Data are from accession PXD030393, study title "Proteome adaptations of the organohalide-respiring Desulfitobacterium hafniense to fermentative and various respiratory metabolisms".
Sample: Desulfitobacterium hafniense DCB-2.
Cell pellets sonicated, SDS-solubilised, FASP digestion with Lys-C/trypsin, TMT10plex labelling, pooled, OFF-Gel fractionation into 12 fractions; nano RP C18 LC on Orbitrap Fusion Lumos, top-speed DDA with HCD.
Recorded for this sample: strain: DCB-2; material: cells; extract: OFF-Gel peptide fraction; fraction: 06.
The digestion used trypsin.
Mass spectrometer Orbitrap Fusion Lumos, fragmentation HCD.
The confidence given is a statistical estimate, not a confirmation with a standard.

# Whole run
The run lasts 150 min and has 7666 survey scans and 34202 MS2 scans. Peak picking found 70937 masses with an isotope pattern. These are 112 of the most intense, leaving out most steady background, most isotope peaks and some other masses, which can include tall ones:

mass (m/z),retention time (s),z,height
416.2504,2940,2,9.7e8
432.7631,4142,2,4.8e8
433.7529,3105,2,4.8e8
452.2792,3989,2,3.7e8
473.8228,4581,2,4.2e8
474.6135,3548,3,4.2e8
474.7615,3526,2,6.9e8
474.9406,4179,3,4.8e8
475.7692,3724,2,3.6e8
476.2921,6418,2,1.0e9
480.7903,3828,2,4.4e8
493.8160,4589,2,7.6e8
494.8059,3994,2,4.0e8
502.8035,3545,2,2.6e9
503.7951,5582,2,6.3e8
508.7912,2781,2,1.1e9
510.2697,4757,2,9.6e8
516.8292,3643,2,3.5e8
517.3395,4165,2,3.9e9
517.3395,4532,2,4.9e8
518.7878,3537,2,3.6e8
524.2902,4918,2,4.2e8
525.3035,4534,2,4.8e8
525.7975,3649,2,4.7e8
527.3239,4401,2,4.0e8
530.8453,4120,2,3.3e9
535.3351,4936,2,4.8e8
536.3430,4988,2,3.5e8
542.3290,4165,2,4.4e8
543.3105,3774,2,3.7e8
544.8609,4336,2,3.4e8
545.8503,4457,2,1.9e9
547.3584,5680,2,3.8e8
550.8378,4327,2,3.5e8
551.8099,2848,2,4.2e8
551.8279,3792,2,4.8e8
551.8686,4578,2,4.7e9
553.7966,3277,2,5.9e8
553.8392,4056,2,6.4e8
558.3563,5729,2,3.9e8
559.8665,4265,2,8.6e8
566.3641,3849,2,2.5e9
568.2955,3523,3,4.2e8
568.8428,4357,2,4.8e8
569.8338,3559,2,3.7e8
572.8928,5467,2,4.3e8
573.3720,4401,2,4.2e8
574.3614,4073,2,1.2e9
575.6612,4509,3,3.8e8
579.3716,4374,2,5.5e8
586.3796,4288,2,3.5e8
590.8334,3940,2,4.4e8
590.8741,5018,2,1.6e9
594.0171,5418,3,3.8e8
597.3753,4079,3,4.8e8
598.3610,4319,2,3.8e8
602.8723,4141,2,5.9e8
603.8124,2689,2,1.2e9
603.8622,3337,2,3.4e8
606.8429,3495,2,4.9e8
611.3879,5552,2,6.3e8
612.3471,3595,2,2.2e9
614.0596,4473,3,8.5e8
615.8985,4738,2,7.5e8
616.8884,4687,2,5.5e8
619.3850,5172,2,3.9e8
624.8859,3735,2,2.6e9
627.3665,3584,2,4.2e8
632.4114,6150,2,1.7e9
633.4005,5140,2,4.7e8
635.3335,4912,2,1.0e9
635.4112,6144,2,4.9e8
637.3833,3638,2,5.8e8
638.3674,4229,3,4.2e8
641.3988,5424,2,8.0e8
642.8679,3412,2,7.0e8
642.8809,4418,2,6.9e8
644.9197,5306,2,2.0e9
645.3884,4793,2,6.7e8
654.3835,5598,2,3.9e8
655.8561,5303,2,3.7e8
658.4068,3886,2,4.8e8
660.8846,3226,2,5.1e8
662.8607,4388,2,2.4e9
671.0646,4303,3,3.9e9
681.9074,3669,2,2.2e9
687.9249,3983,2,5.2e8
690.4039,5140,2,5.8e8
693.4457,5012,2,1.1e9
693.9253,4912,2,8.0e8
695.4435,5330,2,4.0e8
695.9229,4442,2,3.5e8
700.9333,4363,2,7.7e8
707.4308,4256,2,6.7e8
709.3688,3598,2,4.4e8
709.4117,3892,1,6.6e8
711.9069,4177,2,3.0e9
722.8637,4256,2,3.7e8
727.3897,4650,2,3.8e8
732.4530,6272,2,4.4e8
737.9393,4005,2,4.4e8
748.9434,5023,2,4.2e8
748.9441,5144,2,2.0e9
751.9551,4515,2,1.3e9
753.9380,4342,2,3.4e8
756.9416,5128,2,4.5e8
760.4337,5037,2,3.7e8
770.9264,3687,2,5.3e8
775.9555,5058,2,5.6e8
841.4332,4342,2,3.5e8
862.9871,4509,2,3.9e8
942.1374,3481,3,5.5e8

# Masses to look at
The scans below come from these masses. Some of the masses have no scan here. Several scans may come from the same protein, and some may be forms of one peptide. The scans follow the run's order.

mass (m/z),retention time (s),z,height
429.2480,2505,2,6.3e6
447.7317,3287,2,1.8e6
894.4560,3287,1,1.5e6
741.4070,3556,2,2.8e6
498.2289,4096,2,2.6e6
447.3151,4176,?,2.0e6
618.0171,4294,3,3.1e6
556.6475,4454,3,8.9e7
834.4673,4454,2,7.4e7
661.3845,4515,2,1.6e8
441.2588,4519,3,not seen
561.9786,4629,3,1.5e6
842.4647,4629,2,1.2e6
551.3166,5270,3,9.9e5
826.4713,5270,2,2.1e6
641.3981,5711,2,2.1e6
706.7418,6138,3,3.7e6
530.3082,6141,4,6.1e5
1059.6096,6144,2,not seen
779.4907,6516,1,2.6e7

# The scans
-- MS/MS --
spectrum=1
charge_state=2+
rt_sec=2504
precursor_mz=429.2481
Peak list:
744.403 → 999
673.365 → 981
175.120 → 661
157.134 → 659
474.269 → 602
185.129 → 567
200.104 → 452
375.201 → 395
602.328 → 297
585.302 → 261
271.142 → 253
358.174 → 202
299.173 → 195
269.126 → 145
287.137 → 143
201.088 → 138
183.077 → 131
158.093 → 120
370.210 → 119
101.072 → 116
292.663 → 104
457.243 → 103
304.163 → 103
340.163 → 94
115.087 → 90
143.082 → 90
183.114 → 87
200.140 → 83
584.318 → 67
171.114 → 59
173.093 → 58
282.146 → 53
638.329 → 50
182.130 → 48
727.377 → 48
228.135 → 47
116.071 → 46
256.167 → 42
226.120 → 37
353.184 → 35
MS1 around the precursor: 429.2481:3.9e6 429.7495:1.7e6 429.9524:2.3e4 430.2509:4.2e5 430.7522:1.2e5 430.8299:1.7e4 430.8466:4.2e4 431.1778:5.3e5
What each peak is: 175.120 y1 +R | 304.163 y2 +E | 375.201 y3 +A | 474.269 y4 +V | 602.328 y5 +Q | 673.365 y6 +A | 744.403 y7 +A | 185.129 b2 +IA | 256.167 b3 +A | 158.093 y1-NH3 | 287.137 y2-NH3 | 358.174 y3-NH3 | 457.243 y4-NH3 | 584.318 y5-H2O | 585.302 y5-NH3 | 292.663 y5-H2O++ | 727.377 y7-NH3 | 157.134 a2 | 115.087 int. AA-CO | 143.082 int. AA | 171.114 int. VA | 173.093 int. AE-CO | 183.077 int. AE-H2O | 200.104 int. AQ | 200.140 int. QV-CO | 201.088 int. AE | 228.135 int. QV | 271.142 int. AAQ | 299.173 int. AQV | 370.210 int. AAQV | 101.072 Q immonium
Leading candidate: IAAQVAER
Reliability: almost certain, 99%

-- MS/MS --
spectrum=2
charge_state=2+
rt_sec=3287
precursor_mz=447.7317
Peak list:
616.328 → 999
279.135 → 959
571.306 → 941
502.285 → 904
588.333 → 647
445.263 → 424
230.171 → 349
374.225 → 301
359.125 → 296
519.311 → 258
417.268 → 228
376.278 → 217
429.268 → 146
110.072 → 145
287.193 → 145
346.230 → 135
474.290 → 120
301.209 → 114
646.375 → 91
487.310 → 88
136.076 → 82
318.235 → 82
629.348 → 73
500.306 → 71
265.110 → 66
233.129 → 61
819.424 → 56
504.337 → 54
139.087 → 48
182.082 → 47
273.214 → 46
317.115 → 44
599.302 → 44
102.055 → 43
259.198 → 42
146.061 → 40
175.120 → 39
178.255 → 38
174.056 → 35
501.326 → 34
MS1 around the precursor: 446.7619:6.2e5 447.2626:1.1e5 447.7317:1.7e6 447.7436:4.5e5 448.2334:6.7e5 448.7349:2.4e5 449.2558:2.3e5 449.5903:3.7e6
What each peak is: 182.082 y1 +Y | 279.135 y2 +P | 287.193 b1 +(tmt)-G | 374.225 b2 +S | 445.263 b3 +A | 502.285 b4 +G | 616.328 b5 +N | 599.302 b5-NH3 | 259.198 a1 | 346.230 a2 | 417.268 a3 | 474.290 a4 | 588.333 a5 | 136.076 Y immonium | 230.171 intact tag
Leading candidate: (tmt)-GSAGNPY
Reliability: almost certain, 99%

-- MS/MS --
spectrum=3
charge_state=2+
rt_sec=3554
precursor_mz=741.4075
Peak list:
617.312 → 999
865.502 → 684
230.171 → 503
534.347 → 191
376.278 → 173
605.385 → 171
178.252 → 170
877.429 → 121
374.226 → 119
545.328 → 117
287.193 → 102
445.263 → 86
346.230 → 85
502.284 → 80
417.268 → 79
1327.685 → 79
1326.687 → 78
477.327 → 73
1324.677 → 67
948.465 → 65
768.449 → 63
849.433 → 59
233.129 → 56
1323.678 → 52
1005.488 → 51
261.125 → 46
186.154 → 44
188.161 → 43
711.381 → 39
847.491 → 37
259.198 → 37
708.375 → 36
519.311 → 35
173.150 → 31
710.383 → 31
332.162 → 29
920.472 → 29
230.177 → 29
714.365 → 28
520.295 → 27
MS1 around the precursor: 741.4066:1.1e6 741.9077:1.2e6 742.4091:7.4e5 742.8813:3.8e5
Against scan 2, this peptide measures about 587.35 Da heavier. Shared peaks include scan 2's b1, b2, b3 and b4.
What each peak is: 376.278 y1 +K(tmt) | 477.327 y2 +T | 534.347 y3 +G | 605.385 y4 +A | 768.449 y5 +Y | 865.502 y6 +P | 287.193 b1 +(tmt)-G | 374.226 b2 +S | 445.263 b3 +A | 502.284 b4 +G | 617.312 b5 +N(deam) | 714.365 b6 +P | 877.429 b7 +Y | 948.465 b8 +A | 1005.488 b9 +G | 847.491 y6-H2O | 259.198 a1 | 346.230 a2 | 417.268 a3 | 849.433 a7 | 920.472 a8 | 233.129 int. PY-CO | 261.125 int. PY | 332.162 int. PYA | 230.171 intact tag
Leading candidate: (tmt)-GSAGN(deam)PYAGTK(tmt)
Reliability: almost certain, 99%

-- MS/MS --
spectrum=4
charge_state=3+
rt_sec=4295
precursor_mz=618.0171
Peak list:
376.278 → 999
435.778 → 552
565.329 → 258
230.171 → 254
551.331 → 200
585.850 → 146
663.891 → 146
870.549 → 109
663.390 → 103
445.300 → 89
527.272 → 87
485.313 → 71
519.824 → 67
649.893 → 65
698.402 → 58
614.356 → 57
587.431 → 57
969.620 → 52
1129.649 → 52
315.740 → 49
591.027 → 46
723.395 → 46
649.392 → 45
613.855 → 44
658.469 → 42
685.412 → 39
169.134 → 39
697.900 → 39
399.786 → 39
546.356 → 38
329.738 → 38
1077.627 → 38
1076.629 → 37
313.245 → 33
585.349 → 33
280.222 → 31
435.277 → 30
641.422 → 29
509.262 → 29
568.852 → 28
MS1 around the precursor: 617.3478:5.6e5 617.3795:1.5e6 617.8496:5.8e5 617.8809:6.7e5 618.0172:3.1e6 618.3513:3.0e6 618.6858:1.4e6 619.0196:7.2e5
What each peak is: 376.278 y1 +K(tmt) | 527.272 y2 +C(triox) | 723.395 y4 +PV | 587.431 b1 +(tmt)-K(tmt) | 658.469 b2 +A | 329.738 b2++ | 870.549 b4 +PD | 435.778 b4++ | 969.620 b5 +V | 485.313 b5++ | 1129.649 b6 +C(cam) | 565.329 b6++ | 613.855 b7++ +P | 663.390 b8++ +V | 509.262 y2-H2O | 230.171 intact tag | 614.356 b7++ iso1 | 663.891 b8++ iso1
Leading candidate: (tmt)-K(tmt)APDVC(cam)PVC(triox)K(tmt)
Reliability: highly likely, 90%

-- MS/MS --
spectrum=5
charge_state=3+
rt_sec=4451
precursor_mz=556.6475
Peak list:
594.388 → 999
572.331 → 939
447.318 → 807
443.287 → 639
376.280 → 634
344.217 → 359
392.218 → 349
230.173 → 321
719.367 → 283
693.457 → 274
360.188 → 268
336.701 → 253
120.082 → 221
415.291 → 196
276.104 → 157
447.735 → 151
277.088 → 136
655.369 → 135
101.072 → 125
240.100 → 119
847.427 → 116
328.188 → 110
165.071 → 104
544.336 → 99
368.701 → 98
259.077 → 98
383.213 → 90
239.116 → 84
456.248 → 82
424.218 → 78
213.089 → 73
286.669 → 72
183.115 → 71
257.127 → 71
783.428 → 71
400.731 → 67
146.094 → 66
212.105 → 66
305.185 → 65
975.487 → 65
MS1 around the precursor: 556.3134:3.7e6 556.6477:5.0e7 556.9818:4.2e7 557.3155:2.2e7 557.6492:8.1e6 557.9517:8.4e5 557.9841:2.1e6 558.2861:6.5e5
What each peak is: 376.280 y1 +K(tmt) | 447.318 y2 +A | 594.388 y3 +F | 693.457 y4 +V | 344.217 b1 +(tmt)-N | 443.287 b2 +V | 572.331 b3 +E | 719.367 b4 +M(ox) | 847.427 b5 +Q | 975.487 b6 +Q | 655.369 b4-CH4SO | 783.428 b5-CH4SO | 415.291 a2 | 544.336 a3 | 257.127 int. QQ | 259.077 int. EM(ox)-H2O | 276.104 int. M(ox)Q | 277.088 int. EM(ox) | 101.072 Q immonium | 120.082 F immonium | 230.173 intact tag
Leading candidate: (tmt)-NVEM(ox)QQVFAK(tmt)
Reliability: almost certain, 99%

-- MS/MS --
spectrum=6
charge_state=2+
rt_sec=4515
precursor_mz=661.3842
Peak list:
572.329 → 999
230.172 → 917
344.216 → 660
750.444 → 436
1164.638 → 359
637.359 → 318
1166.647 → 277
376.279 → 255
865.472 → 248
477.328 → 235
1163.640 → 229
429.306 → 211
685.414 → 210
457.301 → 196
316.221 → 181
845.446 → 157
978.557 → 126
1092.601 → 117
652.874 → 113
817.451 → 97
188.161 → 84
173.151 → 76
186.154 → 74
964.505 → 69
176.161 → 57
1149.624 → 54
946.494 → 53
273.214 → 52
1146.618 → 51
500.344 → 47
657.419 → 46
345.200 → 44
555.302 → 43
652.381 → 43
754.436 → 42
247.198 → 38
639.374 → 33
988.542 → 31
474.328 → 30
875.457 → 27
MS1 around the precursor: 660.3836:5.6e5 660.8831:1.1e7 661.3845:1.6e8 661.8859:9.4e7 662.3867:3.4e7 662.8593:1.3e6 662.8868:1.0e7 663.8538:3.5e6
What each peak is: 376.279 y1 +K(tmt) | 477.328 y2 +T | 637.359 y3 +C(cam) | 750.444 y4 +L | 865.472 y5 +D | 978.557 y6 +I | 344.216 b1 +(tmt)-N | 457.301 b2 +I | 572.329 b3 +D | 685.414 b4 +L | 845.446 b5 +C(cam) | 946.494 b6 +T | 555.302 b3-NH3 | 316.221 a1 | 429.306 a2 | 657.419 a4 | 817.451 a5 | 652.381 precursor-H2O++ | 652.874 precursor-NH3++ | 230.172 intact tag
Leading candidate: (tmt)-NIDLC(cam)TK(tmt)
Reliability: almost certain, 99%

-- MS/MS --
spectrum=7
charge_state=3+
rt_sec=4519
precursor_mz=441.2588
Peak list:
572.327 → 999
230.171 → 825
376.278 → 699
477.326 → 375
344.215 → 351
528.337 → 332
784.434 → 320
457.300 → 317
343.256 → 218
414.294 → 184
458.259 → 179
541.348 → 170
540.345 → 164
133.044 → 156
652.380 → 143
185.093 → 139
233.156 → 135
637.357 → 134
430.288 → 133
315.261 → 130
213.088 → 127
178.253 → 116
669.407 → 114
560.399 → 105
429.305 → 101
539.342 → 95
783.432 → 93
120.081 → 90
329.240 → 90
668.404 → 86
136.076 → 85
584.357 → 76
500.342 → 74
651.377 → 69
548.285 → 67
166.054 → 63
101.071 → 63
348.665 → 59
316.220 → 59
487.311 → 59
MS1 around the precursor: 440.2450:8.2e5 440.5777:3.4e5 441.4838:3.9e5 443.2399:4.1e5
The same neutral mass as scan 6, in a different charge state and at about the same time. Recurring here: that scan's b1, b2, b3, y1, y2 and y3.
What each peak is: 376.278 y1 +K(tmt) | 477.326 y2 +T | 637.357 y3 +C(cam) | 344.215 b1 +(tmt)-N | 457.300 b2 +I | 572.327 b3 +D | 316.220 a1 | 429.305 a2 | 133.044 C(cam) immonium | 230.171 intact tag
Leading candidate: (tmt)-NIDLC(cam)TK(tmt)
Reliability: almost certain, 98%

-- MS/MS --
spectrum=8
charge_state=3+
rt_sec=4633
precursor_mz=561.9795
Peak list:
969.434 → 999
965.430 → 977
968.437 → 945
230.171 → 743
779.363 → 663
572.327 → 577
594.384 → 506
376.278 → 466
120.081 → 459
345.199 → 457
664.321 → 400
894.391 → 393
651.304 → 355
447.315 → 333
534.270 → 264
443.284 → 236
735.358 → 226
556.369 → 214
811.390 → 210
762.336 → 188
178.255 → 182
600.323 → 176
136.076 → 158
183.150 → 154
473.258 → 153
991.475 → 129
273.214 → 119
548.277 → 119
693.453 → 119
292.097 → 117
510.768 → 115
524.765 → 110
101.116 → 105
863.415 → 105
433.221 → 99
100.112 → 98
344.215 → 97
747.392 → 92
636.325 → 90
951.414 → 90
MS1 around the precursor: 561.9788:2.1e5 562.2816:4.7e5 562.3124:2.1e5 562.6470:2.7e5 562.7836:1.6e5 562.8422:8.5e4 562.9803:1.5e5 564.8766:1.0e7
Relative to scan 5, the neutral mass is about 16.00 Da heavier. Recurring here: that scan's b1, b2, b3, y1, y2, y3 and y4. Shifted by that mass: that scan's b4 to 735.358, b5 to 863.415, b6 to 991.475.
What each peak is: 376.278 y1 +K(tmt) | 447.315 y2 +A | 594.384 y3 +F | 693.453 y4 +V | 344.215 b1 +(tmt)-N | 443.284 b2 +V | 572.327 b3 +E | 735.358 b4 +M(diox) | 863.415 b5 +Q | 991.475 b6 +Q | 120.081 F immonium | 230.171 intact tag
Leading candidate: (tmt)-NVEM(diox)QQVFAK(tmt)
Reliability: highly likely, 90%

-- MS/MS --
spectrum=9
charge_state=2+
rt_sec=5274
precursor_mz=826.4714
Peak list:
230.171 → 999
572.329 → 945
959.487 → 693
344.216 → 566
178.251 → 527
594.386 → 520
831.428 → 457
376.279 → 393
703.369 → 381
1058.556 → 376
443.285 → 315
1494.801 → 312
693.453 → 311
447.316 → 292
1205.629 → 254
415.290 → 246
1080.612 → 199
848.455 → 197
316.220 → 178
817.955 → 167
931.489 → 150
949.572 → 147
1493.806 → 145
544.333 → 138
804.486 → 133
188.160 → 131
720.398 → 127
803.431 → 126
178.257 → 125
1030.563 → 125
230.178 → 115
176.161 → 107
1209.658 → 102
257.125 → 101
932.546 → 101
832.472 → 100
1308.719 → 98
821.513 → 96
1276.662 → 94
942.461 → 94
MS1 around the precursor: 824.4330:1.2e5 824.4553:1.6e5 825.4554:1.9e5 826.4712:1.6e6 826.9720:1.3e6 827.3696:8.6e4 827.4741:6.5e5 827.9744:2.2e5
Relative to scan 5, the neutral mass is about 15.99 Da lighter. The peaks in common include scan 5's b1, b2, b3, y1, y2, y3 and y4. Shifted by that mass: that scan's b4 to 703.369, b5 to 831.428, b6 to 959.487.
What each peak is: 376.279 y1 +K(tmt) | 447.316 y2 +A | 594.386 y3 +F | 693.453 y4 +V | 821.513 y5 +Q | 949.572 y6 +Q | 1080.612 y7 +M | 1209.658 y8 +E | 1308.719 y9 +V | 344.216 b1 +(tmt)-N | 443.285 b2 +V | 572.329 b3 +E | 703.369 b4 +M | 831.428 b5 +Q | 959.487 b6 +Q | 1058.556 b7 +V | 1205.629 b8 +F | 1276.662 b9 +A | 804.486 y5-NH3 | 932.546 y6-NH3 | 942.461 b6-NH3 | 316.220 a1 | 415.290 a2 | 544.333 a3 | 803.431 a5 | 931.489 a6 | 1030.563 a7 | 817.955 precursor-NH3++ | 257.125 int. QQ | 230.171 intact tag
Leading candidate: (tmt)-NVEMQQVFAK(tmt)
Reliability: almost certain, 99%

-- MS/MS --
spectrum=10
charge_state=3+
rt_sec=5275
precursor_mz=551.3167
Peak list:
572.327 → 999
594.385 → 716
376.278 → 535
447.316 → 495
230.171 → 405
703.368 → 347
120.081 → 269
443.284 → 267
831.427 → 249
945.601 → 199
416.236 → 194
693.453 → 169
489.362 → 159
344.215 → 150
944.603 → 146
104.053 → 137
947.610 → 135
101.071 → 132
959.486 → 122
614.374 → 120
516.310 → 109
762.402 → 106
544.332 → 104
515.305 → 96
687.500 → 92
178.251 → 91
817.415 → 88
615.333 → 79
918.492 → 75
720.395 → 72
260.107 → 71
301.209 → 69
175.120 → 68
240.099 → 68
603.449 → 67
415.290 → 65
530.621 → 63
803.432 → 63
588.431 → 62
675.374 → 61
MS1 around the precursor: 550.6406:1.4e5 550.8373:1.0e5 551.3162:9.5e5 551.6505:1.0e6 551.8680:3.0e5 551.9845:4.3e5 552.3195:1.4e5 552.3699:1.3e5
The same neutral mass as scan 9, in a different charge state and at about the same time. Shared peaks include that scan's b3, b4, b5, b6, y1, y2, y3 and y4.
What each peak is: 376.278 y1 +K(tmt) | 447.316 y2 +A | 594.385 y3 +F | 693.453 y4 +V | 344.215 b1 +(tmt)-N | 443.284 b2 +V | 572.327 b3 +E | 703.368 b4 +M | 831.427 b5 +Q | 959.486 b6 +Q | 415.290 a2 | 544.332 a3 | 675.374 a4 | 803.432 a5 | 260.107 int. MQ | 101.071 Q immonium | 104.053 M immonium | 120.081 F immonium | 230.171 intact tag
Leading candidate: (tmt)-NVEMQQVFAK(tmt)
Reliability: almost certain, 99%

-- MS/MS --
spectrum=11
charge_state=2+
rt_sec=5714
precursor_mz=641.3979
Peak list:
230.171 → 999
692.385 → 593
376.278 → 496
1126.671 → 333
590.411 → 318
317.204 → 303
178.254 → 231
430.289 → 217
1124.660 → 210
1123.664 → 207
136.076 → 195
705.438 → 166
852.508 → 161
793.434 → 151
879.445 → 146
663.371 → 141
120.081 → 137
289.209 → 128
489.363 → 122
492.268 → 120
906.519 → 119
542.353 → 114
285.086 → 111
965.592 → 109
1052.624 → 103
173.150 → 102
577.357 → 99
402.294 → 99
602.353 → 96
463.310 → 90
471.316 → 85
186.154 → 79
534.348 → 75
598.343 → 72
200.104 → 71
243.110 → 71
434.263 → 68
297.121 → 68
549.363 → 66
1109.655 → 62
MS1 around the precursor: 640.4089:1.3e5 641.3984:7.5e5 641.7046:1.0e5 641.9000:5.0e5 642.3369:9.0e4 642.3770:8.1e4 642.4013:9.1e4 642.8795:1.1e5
What each peak is: 376.278 y1 +K(tmt) | 489.363 y2 +I | 590.411 y3 +T | 705.438 y4 +D | 852.508 y5 +F | 965.592 y6 +L | 317.204 b1 +(tmt)-S | 430.289 b2 +L | 577.357 b3 +F | 692.385 b4 +D | 793.434 b5 +T | 906.519 b6 +I | 289.209 a1 | 402.294 a2 | 549.363 a3 | 120.081 F immonium | 230.171 intact tag
Leading candidate: (tmt)-SLFDTIK(tmt)
Reliability: almost certain, 99%

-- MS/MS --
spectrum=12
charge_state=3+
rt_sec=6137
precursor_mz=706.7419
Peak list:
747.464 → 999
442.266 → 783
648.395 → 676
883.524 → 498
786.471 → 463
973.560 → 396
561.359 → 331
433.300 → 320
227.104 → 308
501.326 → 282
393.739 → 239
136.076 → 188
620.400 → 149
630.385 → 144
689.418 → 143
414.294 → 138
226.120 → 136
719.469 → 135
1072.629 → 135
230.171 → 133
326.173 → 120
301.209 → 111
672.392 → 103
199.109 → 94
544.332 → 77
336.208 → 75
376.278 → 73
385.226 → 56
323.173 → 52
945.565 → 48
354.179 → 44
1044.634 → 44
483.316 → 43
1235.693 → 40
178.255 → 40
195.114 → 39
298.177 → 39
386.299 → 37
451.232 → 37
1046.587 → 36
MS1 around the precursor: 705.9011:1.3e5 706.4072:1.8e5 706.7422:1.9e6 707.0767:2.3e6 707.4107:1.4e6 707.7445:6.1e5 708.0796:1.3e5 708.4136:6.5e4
What each peak is: 376.278 y1 +K(tmt) | 433.300 y2 +G | 561.359 y3 +Q | 689.418 y4 +Q | 786.471 y5 +P | 393.739 y5++ | 883.524 y6 +P | 442.266 y6++ | 1046.587 y7 +Y | 301.209 b1 +(tmt)-A | 414.294 b2 +I | 501.326 b3 +S | 648.395 b4 +F | 747.464 b5 +V | 973.560 b7 +PE | 1072.629 b8 +V | 1235.693 b9 +Y | 544.332 y3-NH3 | 672.392 y4-NH3 | 385.226 y5-NH3++ | 483.316 b3-H2O | 630.385 b4-H2O | 386.299 a2 | 620.400 a4 | 719.469 a5 | 945.565 a7 | 1044.634 a8 | 195.114 int. PP | 199.109 int. PE-CO | 226.120 int. PQ | 227.104 int. PE | 323.173 int. PPQ | 326.173 int. VPE | 354.179 int. PQQ | 451.232 int. PPQQ | 136.076 Y immonium | 230.171 intact tag
Leading candidate: (tmt)-AISFVPEVYPPQQGK(tmt)
Reliability: almost certain, 99%

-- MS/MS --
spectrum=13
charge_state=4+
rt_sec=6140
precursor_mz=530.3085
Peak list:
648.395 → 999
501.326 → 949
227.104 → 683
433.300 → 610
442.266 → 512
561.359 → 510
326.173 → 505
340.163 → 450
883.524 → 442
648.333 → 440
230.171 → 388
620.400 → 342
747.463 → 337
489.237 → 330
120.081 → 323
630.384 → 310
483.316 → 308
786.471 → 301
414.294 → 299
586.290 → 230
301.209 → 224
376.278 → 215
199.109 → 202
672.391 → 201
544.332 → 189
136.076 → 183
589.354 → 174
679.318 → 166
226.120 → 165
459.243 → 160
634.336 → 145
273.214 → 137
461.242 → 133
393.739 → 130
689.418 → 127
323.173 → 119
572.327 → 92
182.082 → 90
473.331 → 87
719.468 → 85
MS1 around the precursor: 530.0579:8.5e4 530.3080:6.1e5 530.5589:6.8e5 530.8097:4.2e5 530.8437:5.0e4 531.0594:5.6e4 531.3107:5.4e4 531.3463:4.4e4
Same neutral mass as scan 12, in a different charge state and at about the same time. Shared peaks include scan 12's y1, y2, y3, y4, y5, y5++, y6 and y6++.
What each peak is: 376.278 y1 +K(tmt) | 433.300 y2 +G | 561.359 y3 +Q | 689.418 y4 +Q | 786.471 y5 +P | 393.739 y5++ | 883.524 y6 +P | 442.266 y6++ | 301.209 b1 +(tmt)-A | 414.294 b2 +I | 501.326 b3 +S | 648.395 b4 +F | 747.463 b5 +V | 544.332 y3-NH3 | 672.391 y4-NH3 | 483.316 b3-H2O | 630.384 b4-H2O | 273.214 a1 | 473.331 a3 | 620.400 a4 | 719.468 a5 | 199.109 int. PE-CO | 226.120 int. PQ | 227.104 int. PE | 323.173 int. PPQ | 326.173 int. VPE | 489.237 int. PEVY | 586.290 int. PEVYP | 120.081 F immonium | 136.076 Y immonium | 230.171 intact tag
Leading candidate: (tmt)-AISFVPEVYPPQQGK(tmt)
Reliability: almost certain, 99%

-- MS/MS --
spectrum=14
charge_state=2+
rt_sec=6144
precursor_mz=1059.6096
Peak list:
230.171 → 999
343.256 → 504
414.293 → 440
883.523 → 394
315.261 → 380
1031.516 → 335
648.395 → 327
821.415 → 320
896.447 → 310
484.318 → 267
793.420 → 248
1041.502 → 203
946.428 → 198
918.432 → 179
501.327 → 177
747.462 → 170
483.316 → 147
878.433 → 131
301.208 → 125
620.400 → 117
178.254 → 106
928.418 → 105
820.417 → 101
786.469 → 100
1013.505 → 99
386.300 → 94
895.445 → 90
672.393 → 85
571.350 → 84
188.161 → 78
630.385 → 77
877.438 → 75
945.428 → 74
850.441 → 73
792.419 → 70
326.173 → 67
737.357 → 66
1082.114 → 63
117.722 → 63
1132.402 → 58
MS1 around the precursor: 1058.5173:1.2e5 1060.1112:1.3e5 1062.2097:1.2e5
The same neutral mass as scan 13, at another charge and at about the same time. Shared peaks include scan 13's b1, b2, b3, b4, b5, y5 and y6.
What each peak is: 786.469 y5 | 883.523 y6 +P | 301.208 b1 +(tmt)-A | 414.293 b2 +I | 501.327 b3 +S | 648.395 b4 +F | 747.462 b5 +V | 672.393 y4-NH3 | 483.316 b3-H2O | 630.385 b4-H2O | 386.300 a2 | 620.400 a4 | 326.173 int. VPE | 230.171 intact tag
Leading candidate: (tmt)-AISFVPEVYPPQQGK(tmt)
Reliability: almost certain, 99%

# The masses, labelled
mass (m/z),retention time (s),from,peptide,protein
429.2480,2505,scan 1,IAAQVAER,Rubrerythrin (B8FSQ7)
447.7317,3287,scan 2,(tmt)-GSAGNPY,Rubrerythrin (B8FSQ7)
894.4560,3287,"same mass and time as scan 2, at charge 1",(tmt)-GSAGNPY,Rubrerythrin (B8FSQ7)
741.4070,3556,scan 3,(tmt)-GSAGN(deam)PYAGTK(tmt),Rubrerythrin (B8FSQ7)
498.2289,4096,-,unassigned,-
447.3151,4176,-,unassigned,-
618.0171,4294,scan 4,(tmt)-K(tmt)APDVC(cam)PVC(triox)K(tmt),Rubrerythrin (B8FSQ7)
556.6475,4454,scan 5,(tmt)-NVEM(ox)QQVFAK(tmt),Rubrerythrin (B8FSQ7)
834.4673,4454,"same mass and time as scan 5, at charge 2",(tmt)-NVEM(ox)QQVFAK(tmt),Rubrerythrin (B8FSQ7)
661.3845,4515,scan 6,(tmt)-NIDLC(cam)TK(tmt),Rubrerythrin (B8FSQ7)
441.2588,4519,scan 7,(tmt)-NIDLC(cam)TK(tmt),Rubrerythrin (B8FSQ7)
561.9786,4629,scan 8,(tmt)-NVEM(diox)QQVFAK(tmt),Rubrerythrin (B8FSQ7)
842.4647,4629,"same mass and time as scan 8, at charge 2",(tmt)-NVEM(diox)QQVFAK(tmt),Rubrerythrin (B8FSQ7)
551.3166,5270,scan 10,(tmt)-NVEMQQVFAK(tmt),Rubrerythrin (B8FSQ7)
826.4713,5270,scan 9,(tmt)-NVEMQQVFAK(tmt),Rubrerythrin (B8FSQ7)
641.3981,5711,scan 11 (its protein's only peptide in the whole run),(tmt)-SLFDTIK(tmt),histidine kinase (B8FZI2) (rests on one peptide)
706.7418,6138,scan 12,(tmt)-AISFVPEVYPPQQGK(tmt),Rubrerythrin (B8FSQ7)
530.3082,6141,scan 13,(tmt)-AISFVPEVYPPQQGK(tmt),Rubrerythrin (B8FSQ7)
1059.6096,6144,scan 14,(tmt)-AISFVPEVYPPQQGK(tmt),Rubrerythrin (B8FSQ7)
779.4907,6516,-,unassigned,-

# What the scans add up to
- Scans 1, 2, 3, 4, 5, 6, 7, 8, 9, 10, 12, 13 and 14: 7 peptides of Rubrerythrin (Dhaf_2235, B8FSQ7). These scans cover residues 6-12, 52-66, 87-94, 212-222, 342-351 and 370-379 of its 392 residues.